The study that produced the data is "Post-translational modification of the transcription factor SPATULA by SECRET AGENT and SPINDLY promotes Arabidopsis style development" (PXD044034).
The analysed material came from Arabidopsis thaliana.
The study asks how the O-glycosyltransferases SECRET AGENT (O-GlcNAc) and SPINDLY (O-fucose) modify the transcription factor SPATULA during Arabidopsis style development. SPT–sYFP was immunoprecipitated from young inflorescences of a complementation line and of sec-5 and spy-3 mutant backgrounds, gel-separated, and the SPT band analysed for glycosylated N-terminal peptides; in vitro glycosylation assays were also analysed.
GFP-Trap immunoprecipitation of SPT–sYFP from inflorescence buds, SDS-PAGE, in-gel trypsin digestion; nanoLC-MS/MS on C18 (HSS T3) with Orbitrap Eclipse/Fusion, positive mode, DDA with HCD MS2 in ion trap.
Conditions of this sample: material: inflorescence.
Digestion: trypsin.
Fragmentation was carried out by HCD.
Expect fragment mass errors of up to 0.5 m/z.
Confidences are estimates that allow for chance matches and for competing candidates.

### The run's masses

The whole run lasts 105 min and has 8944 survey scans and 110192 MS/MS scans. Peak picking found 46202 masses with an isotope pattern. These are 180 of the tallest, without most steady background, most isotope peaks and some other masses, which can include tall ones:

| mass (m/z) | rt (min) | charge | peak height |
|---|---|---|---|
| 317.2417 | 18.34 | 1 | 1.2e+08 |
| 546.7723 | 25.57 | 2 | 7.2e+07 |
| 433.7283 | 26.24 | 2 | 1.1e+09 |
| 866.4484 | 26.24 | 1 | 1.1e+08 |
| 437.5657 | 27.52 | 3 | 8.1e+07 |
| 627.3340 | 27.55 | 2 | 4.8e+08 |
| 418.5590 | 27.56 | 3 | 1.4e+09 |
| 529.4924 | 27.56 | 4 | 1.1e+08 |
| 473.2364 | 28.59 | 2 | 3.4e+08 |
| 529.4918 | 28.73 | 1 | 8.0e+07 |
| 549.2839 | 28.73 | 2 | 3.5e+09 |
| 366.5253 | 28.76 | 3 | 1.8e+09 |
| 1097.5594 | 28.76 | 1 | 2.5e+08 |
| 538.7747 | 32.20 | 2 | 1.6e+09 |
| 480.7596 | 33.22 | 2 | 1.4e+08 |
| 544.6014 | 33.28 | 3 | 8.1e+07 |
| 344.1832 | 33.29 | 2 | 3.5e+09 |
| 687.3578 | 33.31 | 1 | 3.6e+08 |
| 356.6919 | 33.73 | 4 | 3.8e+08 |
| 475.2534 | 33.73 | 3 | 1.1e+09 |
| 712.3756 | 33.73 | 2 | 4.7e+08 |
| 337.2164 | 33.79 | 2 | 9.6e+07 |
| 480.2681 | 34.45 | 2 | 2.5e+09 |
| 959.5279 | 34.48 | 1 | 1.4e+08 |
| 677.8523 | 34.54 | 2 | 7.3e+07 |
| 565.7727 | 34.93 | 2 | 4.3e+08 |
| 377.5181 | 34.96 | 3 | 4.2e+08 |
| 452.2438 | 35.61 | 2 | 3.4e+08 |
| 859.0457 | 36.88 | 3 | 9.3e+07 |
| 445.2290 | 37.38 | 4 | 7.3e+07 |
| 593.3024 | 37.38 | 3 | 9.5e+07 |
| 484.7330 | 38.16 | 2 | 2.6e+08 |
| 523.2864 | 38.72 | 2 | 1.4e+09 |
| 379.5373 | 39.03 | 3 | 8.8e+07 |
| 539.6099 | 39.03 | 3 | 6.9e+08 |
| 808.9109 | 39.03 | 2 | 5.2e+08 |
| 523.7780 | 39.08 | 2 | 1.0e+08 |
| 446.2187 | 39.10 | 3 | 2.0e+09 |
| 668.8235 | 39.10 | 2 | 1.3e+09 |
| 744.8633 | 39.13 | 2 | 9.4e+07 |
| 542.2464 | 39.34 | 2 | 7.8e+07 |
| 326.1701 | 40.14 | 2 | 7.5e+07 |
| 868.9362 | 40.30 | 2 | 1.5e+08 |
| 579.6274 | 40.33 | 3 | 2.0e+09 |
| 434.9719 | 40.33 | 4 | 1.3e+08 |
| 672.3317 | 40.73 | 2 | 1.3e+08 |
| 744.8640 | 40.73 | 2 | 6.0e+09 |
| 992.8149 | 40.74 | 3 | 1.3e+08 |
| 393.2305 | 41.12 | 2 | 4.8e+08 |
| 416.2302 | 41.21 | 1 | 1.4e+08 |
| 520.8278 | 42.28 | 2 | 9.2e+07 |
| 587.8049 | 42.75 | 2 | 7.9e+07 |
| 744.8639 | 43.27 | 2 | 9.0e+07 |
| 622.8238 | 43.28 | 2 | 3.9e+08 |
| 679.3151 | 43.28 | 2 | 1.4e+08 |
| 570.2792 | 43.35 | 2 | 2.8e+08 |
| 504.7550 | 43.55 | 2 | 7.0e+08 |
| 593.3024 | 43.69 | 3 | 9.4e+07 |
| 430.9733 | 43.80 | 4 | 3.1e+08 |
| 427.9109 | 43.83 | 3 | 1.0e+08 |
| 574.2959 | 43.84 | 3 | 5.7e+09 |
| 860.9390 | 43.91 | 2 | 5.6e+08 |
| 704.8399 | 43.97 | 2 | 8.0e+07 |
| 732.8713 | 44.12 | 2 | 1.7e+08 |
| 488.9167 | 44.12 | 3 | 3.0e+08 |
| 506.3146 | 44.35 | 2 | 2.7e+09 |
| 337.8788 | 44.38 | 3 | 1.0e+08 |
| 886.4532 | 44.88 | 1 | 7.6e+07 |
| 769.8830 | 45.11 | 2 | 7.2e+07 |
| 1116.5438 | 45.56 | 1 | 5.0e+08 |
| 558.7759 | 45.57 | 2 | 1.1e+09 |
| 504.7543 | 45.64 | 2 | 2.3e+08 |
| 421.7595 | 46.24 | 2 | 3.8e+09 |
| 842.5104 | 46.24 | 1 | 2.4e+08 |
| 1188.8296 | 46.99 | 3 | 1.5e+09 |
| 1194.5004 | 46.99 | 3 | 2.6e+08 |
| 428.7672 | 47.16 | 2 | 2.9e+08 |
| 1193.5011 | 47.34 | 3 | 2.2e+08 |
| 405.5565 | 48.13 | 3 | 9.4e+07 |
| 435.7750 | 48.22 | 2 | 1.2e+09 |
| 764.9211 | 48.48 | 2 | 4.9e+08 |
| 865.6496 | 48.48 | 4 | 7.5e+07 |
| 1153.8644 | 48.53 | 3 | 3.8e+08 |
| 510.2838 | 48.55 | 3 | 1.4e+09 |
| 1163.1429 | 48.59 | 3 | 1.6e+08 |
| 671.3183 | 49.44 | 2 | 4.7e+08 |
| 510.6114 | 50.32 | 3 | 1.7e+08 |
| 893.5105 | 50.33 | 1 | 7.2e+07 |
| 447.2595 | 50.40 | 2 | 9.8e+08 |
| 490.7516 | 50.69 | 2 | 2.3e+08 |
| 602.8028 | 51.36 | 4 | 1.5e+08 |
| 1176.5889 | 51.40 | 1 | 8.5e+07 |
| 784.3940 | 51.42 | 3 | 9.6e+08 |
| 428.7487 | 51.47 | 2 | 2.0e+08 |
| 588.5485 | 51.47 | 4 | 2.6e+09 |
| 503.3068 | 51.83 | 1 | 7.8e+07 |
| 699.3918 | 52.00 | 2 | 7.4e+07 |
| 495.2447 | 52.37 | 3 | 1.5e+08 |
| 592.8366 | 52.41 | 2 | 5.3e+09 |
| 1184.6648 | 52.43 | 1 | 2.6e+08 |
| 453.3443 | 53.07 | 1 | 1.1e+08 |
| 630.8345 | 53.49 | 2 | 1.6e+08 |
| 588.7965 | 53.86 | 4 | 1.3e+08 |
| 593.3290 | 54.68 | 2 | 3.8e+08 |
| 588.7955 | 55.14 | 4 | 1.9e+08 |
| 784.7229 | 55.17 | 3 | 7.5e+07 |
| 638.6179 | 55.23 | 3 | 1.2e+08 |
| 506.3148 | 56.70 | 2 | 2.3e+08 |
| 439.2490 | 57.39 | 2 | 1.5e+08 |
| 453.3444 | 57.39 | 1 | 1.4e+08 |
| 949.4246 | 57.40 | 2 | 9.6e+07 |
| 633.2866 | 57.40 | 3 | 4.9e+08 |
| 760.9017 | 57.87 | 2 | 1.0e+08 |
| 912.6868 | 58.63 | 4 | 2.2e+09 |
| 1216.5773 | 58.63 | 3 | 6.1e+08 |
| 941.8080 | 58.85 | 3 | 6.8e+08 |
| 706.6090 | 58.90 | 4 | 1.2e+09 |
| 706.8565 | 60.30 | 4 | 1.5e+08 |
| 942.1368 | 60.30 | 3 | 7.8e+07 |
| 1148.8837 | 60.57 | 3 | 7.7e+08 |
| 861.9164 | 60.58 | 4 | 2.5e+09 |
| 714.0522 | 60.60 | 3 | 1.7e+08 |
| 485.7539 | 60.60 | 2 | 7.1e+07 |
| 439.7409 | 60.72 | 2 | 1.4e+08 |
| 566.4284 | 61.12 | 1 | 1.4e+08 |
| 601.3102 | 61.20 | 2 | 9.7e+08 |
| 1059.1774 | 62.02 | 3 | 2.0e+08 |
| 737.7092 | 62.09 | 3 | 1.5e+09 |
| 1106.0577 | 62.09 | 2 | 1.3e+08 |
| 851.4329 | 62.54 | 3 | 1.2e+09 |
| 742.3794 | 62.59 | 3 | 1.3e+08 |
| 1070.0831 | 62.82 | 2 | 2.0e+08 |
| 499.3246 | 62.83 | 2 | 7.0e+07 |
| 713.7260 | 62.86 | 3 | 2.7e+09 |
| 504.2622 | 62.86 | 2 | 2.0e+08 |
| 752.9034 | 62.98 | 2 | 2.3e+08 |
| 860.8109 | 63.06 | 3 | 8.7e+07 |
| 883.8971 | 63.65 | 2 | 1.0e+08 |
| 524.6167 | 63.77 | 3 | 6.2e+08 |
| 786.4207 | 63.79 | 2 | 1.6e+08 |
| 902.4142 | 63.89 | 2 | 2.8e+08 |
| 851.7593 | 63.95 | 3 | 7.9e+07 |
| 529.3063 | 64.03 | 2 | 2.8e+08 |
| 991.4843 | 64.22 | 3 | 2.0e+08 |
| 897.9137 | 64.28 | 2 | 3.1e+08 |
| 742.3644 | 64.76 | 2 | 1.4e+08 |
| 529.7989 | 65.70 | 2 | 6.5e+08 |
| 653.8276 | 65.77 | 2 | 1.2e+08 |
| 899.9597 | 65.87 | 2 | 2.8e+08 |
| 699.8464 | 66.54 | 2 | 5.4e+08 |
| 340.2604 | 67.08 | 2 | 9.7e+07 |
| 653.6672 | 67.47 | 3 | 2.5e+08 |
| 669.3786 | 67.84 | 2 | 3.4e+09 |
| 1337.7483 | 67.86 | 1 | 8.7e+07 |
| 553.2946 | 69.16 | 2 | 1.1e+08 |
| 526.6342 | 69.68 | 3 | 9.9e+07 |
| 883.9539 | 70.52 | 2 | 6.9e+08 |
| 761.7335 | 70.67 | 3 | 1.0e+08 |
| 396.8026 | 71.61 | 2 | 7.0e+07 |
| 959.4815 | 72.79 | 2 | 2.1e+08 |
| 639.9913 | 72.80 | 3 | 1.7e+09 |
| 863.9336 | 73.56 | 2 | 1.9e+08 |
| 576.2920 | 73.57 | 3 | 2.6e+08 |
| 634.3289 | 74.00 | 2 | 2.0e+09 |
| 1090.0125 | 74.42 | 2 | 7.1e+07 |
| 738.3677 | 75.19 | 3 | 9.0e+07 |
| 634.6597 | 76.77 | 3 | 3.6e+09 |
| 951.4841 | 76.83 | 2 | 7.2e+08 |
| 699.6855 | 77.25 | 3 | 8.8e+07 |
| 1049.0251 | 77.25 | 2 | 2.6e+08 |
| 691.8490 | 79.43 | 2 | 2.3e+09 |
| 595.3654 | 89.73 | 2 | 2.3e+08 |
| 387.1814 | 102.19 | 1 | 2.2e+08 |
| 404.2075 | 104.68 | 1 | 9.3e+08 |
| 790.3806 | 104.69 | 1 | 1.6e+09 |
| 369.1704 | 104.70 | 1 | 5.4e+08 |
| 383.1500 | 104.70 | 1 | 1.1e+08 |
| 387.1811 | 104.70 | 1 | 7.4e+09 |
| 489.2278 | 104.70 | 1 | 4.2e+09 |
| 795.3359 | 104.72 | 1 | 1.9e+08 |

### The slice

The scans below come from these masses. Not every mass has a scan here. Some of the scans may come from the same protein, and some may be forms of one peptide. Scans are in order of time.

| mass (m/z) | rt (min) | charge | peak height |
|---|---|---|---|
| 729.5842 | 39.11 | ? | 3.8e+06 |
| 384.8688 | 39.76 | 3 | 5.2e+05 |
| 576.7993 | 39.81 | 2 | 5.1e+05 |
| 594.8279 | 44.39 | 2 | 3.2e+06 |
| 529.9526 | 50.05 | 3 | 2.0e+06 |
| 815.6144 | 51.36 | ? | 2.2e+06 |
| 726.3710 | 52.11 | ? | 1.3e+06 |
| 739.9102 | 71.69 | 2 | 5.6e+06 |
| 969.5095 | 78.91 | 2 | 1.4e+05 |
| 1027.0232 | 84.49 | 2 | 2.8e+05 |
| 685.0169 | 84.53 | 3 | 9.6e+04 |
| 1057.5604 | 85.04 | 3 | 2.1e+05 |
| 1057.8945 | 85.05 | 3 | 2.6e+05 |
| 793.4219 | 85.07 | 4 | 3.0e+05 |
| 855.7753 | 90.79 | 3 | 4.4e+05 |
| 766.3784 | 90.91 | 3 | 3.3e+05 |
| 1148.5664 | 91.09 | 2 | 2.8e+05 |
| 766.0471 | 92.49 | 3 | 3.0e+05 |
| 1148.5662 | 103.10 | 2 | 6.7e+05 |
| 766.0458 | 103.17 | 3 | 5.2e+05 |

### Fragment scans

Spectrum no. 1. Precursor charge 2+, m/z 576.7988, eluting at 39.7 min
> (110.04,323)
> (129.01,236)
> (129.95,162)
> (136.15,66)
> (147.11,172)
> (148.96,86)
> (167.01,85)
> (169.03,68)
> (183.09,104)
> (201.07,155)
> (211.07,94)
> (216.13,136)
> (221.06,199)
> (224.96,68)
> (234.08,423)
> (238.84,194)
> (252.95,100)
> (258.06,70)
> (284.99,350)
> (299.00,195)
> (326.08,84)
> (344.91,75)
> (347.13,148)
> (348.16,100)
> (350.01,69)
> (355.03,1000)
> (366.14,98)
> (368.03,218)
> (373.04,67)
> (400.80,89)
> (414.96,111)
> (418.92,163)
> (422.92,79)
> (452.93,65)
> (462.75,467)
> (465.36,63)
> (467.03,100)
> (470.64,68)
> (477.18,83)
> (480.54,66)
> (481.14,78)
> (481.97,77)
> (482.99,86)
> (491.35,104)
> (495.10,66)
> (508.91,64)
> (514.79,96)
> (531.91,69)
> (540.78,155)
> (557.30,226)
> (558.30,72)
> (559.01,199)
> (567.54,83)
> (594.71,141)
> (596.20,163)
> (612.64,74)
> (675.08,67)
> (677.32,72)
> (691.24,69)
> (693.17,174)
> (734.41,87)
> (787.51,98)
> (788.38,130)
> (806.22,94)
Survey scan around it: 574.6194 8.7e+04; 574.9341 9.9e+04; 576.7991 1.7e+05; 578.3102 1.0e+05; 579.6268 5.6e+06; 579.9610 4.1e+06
Peak identities: 147.11 = y1 +K; 234.08 = y2 +S; 347.13 = y3 +I; 557.30 = y5 +PL; 787.51 = y7 +DD; 462.75 = y8++ +H; 366.14 = b3 +EVH; 481.14 = b4 +D; 596.20 = b5 +D; 693.17 = b6 +P; 806.22 = b7 +L; 129.01 = y1-H2O; 211.07 = b2-H2O; 788.38 = b7-H2O; 201.07 = a2; 110.04 = imm H; 558.30 = y5 iso1
Candidate: EVHDDPLISK
ID confidence: 0.99

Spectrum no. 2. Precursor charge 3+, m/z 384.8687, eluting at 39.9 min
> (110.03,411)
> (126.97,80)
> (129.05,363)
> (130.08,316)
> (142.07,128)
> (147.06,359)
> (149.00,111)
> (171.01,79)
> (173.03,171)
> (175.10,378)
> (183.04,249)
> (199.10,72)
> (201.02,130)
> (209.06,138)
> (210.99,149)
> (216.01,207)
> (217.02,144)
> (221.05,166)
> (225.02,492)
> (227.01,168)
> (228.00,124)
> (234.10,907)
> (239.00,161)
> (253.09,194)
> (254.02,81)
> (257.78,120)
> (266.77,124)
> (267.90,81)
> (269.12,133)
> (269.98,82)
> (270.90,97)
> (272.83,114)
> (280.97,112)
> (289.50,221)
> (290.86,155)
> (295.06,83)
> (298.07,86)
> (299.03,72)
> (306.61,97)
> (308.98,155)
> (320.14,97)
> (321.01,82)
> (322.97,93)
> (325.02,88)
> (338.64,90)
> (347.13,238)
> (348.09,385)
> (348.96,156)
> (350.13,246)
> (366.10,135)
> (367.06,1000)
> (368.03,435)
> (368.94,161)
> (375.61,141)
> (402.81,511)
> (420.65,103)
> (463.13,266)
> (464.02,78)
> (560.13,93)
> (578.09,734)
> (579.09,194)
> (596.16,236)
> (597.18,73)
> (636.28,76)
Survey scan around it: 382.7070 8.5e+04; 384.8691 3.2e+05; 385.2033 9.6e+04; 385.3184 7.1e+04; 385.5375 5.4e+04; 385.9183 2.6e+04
Same neutral mass as scan 1, at another charge and at about the same time. Recurring here: that scan's b3, b5, y1 and y2.
Peak identities: 147.06 = y1 +K; 234.10 = y2 +S; 366.10 = b3 +EVH; 596.16 = b5 +DD; 129.05 = y1-H2O; 348.09 = b3-H2O; 201.02 = a2; 347.13 = y3 or b6++; 463.13 = b4-H2O or y8++; 110.03 = imm H; 597.18 = b5 iso1
Candidate: EVHDDPLISK
ID confidence: 0.99

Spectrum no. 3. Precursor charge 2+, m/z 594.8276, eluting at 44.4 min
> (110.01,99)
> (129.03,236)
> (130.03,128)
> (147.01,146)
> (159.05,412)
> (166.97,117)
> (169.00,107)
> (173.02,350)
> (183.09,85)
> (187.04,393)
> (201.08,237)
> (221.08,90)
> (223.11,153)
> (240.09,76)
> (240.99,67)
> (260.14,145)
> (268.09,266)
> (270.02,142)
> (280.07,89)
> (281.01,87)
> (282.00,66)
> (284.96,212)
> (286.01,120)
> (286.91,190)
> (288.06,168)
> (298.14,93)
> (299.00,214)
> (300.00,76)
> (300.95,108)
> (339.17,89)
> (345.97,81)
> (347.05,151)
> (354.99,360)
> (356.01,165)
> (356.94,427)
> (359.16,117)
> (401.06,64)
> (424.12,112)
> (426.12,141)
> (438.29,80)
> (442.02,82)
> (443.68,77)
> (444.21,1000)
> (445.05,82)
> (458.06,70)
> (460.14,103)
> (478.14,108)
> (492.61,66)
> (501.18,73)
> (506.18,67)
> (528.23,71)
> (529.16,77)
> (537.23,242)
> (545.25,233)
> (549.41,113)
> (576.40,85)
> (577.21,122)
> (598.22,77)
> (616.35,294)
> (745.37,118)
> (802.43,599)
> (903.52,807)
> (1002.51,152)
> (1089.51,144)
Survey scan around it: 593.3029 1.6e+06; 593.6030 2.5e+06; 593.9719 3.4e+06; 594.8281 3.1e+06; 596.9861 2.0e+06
Peak identities: 147.01 = y1 +K; 260.14 = y2 +L; 347.05 = y3 +S; 545.25 = y5 +TP; 616.35 = y6 +A; 802.43 = y8 +GE; 903.52 = y9 +T; 1002.51 = y10 +V; 1089.51 = y11 +S; 187.04 = b2 +VS; 129.03 = y1-H2O; 528.23 = y5-NH3; 598.22 = y6-H2O; 169.00 = b2-H2O; 268.09 = b3-H2O; 159.05 = a2; 359.16 = a4; 426.12 = b5-H2O or y4-H2O; 444.21 = y4 or b5; 745.37 = y7 or b8
Candidate: VSVTGEATPSLK
ID confidence: 0.99

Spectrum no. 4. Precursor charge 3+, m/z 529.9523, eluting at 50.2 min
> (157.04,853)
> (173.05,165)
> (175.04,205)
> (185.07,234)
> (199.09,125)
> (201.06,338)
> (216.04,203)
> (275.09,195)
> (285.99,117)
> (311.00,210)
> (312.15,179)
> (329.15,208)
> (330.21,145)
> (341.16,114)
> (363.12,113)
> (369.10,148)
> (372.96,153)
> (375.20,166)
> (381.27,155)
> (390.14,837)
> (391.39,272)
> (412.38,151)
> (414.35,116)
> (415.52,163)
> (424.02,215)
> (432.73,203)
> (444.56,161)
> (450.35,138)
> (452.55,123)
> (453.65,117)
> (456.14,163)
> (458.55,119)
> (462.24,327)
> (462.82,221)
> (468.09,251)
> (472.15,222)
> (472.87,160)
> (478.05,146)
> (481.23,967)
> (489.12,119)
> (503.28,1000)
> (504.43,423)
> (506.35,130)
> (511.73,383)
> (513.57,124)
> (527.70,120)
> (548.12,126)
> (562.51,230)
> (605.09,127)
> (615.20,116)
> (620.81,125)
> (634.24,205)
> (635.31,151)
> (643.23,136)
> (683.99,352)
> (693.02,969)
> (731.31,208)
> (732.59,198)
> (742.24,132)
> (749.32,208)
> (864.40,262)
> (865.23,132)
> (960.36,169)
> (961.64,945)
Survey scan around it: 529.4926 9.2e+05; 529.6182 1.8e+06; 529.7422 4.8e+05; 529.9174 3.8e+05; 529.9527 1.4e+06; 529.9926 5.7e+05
Peak identities: 175.04 = y1 +R; 369.10 = b3 +RDP; 185.07 = b3++; 506.35 = b4 +H; 749.32 = b6 +EN; 375.20 = b6++; 424.02 = b7++ +P; 961.64 = b8 +D; 481.23 = b8++; 157.04 = y1-H2O; 341.16 = a3
Candidate: RDPHENPDIKPIR with an M+1 precursor
ID confidence: 0.55

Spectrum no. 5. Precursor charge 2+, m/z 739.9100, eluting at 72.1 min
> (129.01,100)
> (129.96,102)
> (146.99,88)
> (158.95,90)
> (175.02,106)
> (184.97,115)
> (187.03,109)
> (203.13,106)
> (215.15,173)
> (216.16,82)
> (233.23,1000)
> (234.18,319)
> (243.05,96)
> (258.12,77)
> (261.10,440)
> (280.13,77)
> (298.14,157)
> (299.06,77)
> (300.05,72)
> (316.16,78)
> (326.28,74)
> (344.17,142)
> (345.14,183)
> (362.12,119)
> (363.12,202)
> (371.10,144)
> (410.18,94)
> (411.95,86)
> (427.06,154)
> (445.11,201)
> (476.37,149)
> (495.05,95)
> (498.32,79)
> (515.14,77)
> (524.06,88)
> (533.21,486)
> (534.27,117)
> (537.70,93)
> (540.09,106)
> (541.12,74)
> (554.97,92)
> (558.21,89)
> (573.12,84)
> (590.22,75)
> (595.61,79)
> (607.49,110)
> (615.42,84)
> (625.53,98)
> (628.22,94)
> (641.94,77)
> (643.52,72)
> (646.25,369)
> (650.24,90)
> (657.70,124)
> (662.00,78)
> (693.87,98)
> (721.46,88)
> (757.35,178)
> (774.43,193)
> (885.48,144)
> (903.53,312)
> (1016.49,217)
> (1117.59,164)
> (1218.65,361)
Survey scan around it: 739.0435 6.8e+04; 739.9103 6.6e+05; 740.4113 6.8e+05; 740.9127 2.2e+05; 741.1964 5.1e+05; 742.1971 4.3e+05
Peak identities: 146.99 = y1 +K; 363.12 = y3 +ES; 476.37 = y4 +L; 533.21 = y5 +G; 646.25 = y6 +L; 774.43 = y7 +Q; 903.53 = y8 +E; 1016.49 = y9 +L; 1117.59 = y10 +T; 1218.65 = y11 +T; 261.10 = b2 +FL; 362.12 = b3 +T; 129.01 = y1-H2O; 129.96 = y1-NH3; 515.14 = y5-H2O; 757.35 = y7-NH3; 885.48 = y8-H2O; 243.05 = b2-H2O; 344.17 = b3-H2O; 445.11 = b4-H2O; 558.21 = b5-H2O; 233.23 = a2; 345.14 = y3-H2O or b3-NH3; 534.27 = y5 iso1
Candidate: FLTTLEQLGLESK
ID confidence: 0.99

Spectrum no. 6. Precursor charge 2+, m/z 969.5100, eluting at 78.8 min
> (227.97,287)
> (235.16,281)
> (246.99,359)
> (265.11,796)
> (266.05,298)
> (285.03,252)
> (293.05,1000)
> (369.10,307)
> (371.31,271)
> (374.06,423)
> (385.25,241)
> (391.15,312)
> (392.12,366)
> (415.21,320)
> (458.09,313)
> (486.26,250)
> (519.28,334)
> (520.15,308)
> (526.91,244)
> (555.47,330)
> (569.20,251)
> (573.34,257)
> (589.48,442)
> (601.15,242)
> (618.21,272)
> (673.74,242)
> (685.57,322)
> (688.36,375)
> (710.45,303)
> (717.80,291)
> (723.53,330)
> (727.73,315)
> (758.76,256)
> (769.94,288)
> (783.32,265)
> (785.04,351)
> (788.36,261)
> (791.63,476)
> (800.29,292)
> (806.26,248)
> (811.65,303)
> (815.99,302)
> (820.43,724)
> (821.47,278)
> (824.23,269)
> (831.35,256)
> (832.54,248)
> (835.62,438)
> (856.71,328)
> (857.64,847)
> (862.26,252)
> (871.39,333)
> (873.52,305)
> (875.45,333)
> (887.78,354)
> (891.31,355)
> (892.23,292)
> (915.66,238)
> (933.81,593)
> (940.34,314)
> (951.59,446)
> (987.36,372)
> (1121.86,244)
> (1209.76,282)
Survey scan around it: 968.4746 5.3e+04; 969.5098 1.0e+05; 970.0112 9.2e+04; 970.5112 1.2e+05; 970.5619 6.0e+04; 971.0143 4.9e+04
Peak identities: 519.28 = y5; 618.21 = y6 +V; 820.43 = y8 +SD; 891.31 = y9 +A; 293.05 = b2 +EY; 392.12 = b3 +V; 374.06 = b3-H2O; 265.11 = a2; 821.47 = y8 iso1
Candidate: EYVQLSVDLASDVTALSK
ID confidence: 0.75

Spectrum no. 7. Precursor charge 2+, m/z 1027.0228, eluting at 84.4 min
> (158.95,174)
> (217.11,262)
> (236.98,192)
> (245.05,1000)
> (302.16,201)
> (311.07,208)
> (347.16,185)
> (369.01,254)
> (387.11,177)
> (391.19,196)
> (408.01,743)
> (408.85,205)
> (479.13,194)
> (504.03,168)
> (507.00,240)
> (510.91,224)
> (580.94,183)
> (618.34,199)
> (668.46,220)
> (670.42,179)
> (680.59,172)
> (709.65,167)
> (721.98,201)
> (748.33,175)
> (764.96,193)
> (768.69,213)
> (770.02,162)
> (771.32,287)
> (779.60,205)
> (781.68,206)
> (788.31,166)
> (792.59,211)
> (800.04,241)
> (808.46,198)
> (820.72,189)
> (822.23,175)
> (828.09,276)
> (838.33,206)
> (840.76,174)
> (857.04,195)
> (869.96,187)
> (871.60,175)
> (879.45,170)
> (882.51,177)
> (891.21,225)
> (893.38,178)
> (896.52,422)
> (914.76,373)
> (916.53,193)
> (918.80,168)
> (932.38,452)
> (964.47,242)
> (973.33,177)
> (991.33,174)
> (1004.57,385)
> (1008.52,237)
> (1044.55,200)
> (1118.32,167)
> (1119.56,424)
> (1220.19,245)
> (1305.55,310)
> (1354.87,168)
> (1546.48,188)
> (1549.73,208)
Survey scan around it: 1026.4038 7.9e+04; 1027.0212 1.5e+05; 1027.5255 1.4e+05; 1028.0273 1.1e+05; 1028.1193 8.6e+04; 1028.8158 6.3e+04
Peak identities: 347.16 = y3 +LSK; 618.34 = y6 +VTA; 891.21 = y9 +ASD; 1004.57 = y10 +L; 1119.56 = y11 +D; 1305.55 = y13 +SV; 1546.48 = y15 +QL; 245.05 = b2 +DE; 408.01 = b3 +Y; 507.00 = b4 +V; 748.33 = b6 +QL; 479.13 = a4; 217.11 = a2 or y2-NH3; 408.85 = b3 iso1
Candidate: DEYVQLSVDLASDVTALSK
ID confidence: 0.99

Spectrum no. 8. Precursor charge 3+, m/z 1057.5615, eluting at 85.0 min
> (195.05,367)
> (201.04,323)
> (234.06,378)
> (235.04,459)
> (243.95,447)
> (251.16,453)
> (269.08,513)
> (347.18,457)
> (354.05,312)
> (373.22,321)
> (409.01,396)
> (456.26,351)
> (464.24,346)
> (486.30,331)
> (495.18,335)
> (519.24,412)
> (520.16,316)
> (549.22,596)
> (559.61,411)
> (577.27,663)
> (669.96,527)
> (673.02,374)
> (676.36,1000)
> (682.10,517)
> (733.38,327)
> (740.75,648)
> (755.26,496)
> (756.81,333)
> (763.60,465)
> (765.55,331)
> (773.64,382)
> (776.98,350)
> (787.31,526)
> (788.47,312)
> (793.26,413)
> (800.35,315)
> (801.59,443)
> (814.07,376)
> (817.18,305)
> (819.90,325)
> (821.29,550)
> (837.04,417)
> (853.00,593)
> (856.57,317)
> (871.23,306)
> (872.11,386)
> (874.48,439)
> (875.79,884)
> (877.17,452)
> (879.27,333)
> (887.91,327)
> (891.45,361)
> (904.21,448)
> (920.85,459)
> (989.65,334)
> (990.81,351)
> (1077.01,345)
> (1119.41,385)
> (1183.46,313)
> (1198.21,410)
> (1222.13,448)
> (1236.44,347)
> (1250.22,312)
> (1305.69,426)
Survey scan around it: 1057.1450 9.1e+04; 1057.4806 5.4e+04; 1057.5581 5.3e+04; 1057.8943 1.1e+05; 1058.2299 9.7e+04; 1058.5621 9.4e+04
Relative to scan 7, this peptide measures about 1117.63 Da heavier. Recurring here: that scan's y3, y9, y11 and y13.
Peak identities: 234.06 = y2 +SK; 347.18 = y3 +L; 519.24 = y5 +TA; 733.38 = y7 +DV; 891.45 = y9 +AS; 1119.41 = y11 +DL; 1305.69 = y13 +SV; 464.24 = b5; 577.27 = b6 +L; 676.36 = b7 +V; 877.17 = b16++
Candidate: VGLGHLVAKNEDEYVQLSVDLASDVTALSK
ID confidence: 0.99

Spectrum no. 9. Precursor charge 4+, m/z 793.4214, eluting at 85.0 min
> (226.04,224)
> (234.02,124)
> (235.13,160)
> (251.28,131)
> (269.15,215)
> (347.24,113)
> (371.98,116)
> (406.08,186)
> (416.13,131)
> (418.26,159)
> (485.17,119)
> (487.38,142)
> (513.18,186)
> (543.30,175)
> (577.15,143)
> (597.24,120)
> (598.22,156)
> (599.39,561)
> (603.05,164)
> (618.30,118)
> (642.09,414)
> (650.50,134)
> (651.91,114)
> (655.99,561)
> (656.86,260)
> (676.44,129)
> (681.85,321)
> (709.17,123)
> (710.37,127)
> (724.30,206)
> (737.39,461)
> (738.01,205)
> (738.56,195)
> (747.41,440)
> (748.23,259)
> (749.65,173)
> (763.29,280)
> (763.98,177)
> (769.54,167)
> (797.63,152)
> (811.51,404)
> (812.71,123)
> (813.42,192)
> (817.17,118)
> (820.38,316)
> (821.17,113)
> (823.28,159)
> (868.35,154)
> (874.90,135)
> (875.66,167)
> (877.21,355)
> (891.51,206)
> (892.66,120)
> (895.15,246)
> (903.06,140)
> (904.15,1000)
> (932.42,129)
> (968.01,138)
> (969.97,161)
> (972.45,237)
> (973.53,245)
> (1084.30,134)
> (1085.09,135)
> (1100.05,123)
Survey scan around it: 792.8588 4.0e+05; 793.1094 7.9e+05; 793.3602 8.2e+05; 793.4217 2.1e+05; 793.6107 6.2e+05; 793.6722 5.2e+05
The same neutral mass as scan 8, at another charge and at about the same time. Recurring here: scan 8's b6, b7, b16++, y2, y3 and y9.
Peak identities: 234.02 = y2 +SK; 347.24 = y3 +L; 418.26 = y4 +A; 618.30 = y6 +VT; 820.38 = y8 +SD; 891.51 = y9 +A; 823.28 = y16++; 969.97 = y18++ +EY; 577.15 = b6; 676.44 = b7 +V; 747.41 = b8 +A; 875.66 = b9 +K; 681.85 = b13++; 877.21 = b16++ +YVQ; 1084.30 = b20++; 972.45 = b10-NH3; 968.01 = y27+++ or b18-H2O++; 748.23 = b8 iso1; 892.66 = y9 iso1
Candidate: VGLGHLVAKNEDEYVQLSVDLASDVTALSK
ID confidence: 0.99

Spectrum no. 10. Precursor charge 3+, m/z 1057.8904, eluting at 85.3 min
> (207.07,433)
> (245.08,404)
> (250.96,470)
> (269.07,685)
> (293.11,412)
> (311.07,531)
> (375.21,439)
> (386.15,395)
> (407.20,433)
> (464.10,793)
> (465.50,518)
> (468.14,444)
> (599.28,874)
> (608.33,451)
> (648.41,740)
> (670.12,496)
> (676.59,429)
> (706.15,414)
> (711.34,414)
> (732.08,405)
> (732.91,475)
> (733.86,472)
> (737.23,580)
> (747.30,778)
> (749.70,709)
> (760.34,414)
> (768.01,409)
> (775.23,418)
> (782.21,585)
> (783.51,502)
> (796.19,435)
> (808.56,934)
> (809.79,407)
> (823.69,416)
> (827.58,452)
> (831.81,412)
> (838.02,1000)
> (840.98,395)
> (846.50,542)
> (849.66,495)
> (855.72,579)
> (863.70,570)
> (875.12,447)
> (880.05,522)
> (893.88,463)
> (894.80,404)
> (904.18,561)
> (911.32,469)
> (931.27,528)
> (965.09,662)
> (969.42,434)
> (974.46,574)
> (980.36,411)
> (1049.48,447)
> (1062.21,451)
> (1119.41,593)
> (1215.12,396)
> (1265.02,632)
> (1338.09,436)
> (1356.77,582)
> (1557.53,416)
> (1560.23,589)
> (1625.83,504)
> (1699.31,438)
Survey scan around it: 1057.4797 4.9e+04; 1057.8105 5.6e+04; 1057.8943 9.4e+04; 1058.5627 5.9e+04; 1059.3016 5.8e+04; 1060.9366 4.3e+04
Peak identities: -
Candidate: none found

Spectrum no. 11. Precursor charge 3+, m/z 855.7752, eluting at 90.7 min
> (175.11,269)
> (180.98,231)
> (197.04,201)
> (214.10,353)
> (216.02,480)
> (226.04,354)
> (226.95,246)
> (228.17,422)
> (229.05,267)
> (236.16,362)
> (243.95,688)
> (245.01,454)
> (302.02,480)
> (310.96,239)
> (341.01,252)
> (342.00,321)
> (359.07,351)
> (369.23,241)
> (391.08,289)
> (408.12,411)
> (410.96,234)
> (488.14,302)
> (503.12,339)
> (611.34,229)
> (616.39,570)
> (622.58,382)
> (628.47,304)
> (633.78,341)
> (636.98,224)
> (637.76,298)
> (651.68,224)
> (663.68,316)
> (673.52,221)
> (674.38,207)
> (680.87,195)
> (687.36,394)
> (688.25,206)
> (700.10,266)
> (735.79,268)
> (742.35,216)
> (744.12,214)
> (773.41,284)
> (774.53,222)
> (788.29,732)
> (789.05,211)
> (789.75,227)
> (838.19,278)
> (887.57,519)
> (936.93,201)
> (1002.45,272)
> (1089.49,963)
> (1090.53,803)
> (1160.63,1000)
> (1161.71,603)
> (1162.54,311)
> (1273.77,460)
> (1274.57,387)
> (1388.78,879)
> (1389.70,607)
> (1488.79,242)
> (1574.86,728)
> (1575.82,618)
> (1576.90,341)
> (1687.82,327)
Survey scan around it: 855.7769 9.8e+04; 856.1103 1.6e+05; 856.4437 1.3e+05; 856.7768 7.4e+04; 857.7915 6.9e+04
Peak identities: 175.11 = y1 +R; 503.12 = y4 +SKL; 616.39 = y5 +L; 687.36 = y6 +A; 887.57 = y8 +VT; 1002.45 = y9 +D; 1089.49 = y10 +S; 1160.63 = y11 +A; 1273.77 = y12 +L; 1388.78 = y13 +D; 1574.86 = y15 +SV; 1687.82 = y16 +L; 243.95 = b2 +NE; 359.07 = b3 +D; 488.14 = b4 +E; 226.04 = b2-H2O; 341.01 = b3-H2O; 773.41 = b14-H2O++; 216.02 = a2; 637.76 = b11-H2O++ or y12++; 788.29 = y15++ or y7; 688.25 = y6 iso1; 1090.53 = y10 iso1; 1389.70 = y13 iso1; 1575.82 = y15 iso1
Candidate: NEDEYVQLSVDLASDVTALSKLR
ID confidence: 0.99

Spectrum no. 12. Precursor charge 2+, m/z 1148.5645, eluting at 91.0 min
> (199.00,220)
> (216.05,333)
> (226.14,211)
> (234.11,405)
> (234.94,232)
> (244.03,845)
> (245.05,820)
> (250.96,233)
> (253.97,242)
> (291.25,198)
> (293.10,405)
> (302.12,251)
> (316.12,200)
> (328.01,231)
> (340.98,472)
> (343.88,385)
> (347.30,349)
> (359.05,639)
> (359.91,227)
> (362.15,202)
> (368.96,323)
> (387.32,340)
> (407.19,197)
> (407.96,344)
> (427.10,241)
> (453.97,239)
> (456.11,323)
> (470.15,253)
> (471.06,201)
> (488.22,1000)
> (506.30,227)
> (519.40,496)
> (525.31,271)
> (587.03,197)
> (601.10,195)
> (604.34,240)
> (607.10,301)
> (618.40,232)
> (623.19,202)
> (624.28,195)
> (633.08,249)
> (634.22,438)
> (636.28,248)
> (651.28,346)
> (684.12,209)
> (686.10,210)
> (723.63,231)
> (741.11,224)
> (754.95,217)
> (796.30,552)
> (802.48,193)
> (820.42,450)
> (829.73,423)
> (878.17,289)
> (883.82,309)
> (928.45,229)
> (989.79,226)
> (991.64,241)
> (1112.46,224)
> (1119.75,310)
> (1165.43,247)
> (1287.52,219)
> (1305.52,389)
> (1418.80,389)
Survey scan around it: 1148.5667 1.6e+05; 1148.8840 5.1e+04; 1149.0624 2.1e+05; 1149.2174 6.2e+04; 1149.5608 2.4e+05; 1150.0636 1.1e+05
Relative to scan 7, the neutral mass is about 243.08 Da heavier. Recurring here: that scan's y3, y6, y11 and y13. Shifted by that mass: that scan's b2 to 488.22 (b4 here), b3 to 651.28 (b5 here), b6 to 991.64 (b8 here).
Peak identities: 234.11 = y2 +SK; 347.30 = y3 +L; 519.40 = y5 +TA; 618.40 = y6 +V; 820.42 = y8 +SD; 1119.75 = y11 +DLA; 1305.52 = y13 +SV; 1418.80 = y14 +L; 244.03 = b2 +NE; 359.05 = b3 +D; 488.22 = b4 +E; 651.28 = b5 +Y; 878.17 = b7 +VQ; 991.64 = b8 +L; 802.48 = y8-H2O; 226.14 = b2-H2O; 470.15 = b4-H2O; 633.08 = b5-H2O; 634.22 = b5-NH3; 216.05 = a2; 623.19 = a5; 359.91 = b3 iso1
Candidate: NEDEYVQLSVDLASDVTALSK
ID confidence: 0.99

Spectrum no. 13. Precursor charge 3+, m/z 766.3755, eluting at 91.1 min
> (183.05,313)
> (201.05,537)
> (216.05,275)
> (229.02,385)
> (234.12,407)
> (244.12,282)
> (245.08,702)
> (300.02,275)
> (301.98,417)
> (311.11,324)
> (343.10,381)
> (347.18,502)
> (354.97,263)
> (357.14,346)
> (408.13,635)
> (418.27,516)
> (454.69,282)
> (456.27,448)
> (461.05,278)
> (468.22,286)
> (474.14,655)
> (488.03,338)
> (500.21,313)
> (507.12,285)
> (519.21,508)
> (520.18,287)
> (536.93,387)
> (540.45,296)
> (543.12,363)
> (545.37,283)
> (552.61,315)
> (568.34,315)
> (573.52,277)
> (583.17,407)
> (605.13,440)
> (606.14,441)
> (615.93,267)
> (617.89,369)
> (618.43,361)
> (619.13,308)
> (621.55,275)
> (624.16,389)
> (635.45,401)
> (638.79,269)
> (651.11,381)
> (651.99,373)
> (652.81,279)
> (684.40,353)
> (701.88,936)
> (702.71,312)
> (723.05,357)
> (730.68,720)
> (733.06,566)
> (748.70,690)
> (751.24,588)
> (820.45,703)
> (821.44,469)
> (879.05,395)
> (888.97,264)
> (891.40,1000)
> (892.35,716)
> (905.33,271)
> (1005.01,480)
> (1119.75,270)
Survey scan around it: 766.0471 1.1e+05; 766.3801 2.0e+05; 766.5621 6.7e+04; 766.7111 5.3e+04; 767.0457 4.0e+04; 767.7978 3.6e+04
Peak identities: 234.12 = y2 +SK; 347.18 = y3 +L; 418.27 = y4 +A; 519.21 = y5 +T; 618.43 = y6 +V; 820.45 = y8 +SD; 891.40 = y9 +A; 1119.75 = y11 +DL; 905.33 = y17++; 244.12 = b2 +NE; 488.03 = b4 +DE; 651.11 = b5 +Y; 540.45 = b9++; 216.05 = a2 or y2-H2O; 821.44 = y8 iso1; 892.35 = y9 iso1
Candidate: NEDEYVQ[Deamidated]LSVDLASDVTALSK
ID confidence: 0.40
Also possible: N[Deamidated]EDEYVQLSVDLASDVTALSK [0.40]

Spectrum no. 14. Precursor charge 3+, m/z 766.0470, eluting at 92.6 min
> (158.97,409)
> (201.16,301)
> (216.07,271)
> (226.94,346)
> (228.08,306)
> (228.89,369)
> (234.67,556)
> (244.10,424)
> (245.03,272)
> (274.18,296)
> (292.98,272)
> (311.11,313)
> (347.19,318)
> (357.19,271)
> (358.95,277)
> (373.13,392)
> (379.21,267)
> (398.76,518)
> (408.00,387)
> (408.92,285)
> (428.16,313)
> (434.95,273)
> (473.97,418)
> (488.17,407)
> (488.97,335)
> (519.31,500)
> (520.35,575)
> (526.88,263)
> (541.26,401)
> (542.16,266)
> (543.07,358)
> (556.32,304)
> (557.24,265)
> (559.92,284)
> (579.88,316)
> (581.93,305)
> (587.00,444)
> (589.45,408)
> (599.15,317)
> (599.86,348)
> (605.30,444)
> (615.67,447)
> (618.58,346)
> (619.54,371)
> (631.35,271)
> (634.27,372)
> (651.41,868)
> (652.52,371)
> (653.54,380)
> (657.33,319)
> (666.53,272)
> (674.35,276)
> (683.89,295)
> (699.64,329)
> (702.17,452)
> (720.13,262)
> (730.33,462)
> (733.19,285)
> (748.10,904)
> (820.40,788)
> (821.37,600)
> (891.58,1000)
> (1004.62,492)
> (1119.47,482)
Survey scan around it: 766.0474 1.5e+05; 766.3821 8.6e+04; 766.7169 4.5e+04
The same neutral mass as scan 12, at another charge, but 2 min later. Recurring here: that scan's b2, b4, y3, y5, y8 and y11.
Peak identities: 347.19 = y3 +LSK; 519.31 = y5 +TA; 820.40 = y8 +SDV; 891.58 = y9 +A; 1004.62 = y10 +L; 1119.47 = y11 +D; 653.54 = y13++ +SV; 244.10 = b2 +NE; 488.17 = b4 +DE; 589.45 = b10++; 733.19 = b6-NH3; 216.07 = a2
Candidate: NEDEYVQLSVDLASDVTALSK
ID confidence: 0.99

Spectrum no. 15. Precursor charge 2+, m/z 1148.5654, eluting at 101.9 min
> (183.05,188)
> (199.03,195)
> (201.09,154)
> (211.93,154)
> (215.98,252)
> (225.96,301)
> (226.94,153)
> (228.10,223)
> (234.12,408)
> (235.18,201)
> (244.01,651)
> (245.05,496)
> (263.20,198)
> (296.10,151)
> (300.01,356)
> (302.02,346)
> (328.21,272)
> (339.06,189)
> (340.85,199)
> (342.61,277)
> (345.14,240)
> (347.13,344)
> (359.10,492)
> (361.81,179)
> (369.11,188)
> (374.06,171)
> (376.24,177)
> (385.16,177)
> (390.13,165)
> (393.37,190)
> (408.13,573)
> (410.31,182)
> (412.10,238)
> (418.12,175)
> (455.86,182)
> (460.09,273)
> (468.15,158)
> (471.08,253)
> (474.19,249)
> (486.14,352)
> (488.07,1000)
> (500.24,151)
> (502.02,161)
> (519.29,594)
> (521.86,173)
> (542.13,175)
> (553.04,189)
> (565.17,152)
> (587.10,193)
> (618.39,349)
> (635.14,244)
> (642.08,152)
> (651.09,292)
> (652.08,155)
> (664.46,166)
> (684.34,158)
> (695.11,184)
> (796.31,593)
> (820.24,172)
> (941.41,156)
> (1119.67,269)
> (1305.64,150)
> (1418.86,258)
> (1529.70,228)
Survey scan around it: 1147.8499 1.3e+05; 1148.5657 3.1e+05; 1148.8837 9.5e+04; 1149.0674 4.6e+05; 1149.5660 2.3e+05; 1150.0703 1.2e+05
The same precursor as scan 12, but 11 min later. Recurring here: that scan's y2, y3, y5, y6, y8, y11, y13 and y14.
Peak identities: 234.12 = y2 +SK; 347.13 = y3 +L; 418.12 = y4 +A; 519.29 = y5 +T; 618.39 = y6 +V; 820.24 = y8 +SD; 1119.67 = y11 +DLA; 1305.64 = y13 +SV; 1418.86 = y14 +L; 244.01 = b2 +NE; 359.10 = b3 +D; 488.07 = b4 +E; 651.09 = b5 +Y; 1529.70 = y15-NH3; 225.96 = b2-H2O; 471.08 = b4-NH3; 215.98 = a2; 460.09 = a4; 652.08 = b5 iso1
Candidate: NEDEYVQLSVDLASDVTALSK
ID confidence: 0.99

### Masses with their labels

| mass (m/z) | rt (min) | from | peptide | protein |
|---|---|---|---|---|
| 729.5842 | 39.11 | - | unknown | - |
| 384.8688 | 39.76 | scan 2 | EVHDDPLISK | SPY |
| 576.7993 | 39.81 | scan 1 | EVHDDPLISK | SPY |
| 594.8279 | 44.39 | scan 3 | VSVTGEATPSLK | SPY |
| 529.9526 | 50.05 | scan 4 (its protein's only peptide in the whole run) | RDPHENPDIKPIR with an M+1 precursor (uncertain) | ENHANCED DISEASE RESISTANCE protein (DUF1336) (F4JYC1), if the peptide is right (rests on one peptide) |
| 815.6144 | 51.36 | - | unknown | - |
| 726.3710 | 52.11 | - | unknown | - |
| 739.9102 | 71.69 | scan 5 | FLTTLEQLGLESK | SPY |
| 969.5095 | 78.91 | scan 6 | EYVQLSVDLASDVTALSK (uncertain) | SPY, if the peptide is right |
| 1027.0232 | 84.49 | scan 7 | DEYVQLSVDLASDVTALSK | SPY |
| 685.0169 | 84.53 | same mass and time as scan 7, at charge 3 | DEYVQLSVDLASDVTALSK | SPY |
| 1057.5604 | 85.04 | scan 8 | VGLGHLVAKNEDEYVQLSVDLASDVTALSK | SPY |
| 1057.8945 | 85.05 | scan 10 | unknown | - |
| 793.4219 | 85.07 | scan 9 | VGLGHLVAKNEDEYVQLSVDLASDVTALSK | SPY |
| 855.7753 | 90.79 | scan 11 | NEDEYVQLSVDLASDVTALSKLR | SPY |
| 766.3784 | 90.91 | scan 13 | NEDEYVQ[Deamidated]LSVDLASDVTALSK (site uncertain) | SPY |
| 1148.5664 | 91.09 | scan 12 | NEDEYVQLSVDLASDVTALSK | SPY |
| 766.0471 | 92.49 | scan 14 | NEDEYVQLSVDLASDVTALSK | SPY |
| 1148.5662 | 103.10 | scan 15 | NEDEYVQLSVDLASDVTALSK | SPY |
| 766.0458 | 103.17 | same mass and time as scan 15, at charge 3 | NEDEYVQLSVDLASDVTALSK | SPY |

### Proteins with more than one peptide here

- Scans 1, 2, 3, 5, 7, 8, 9, 11, 12, 13, 14 and 15: 7 peptides of Probable UDP-N-acetylglucosamine--peptide N-acetylglucosaminyltransferase SPINDLY (SPY, Q96301). These scans cover residues 702-714, 780-811, 861-870 and 877-888 of its 914 residues. Scan 6 may belong here too.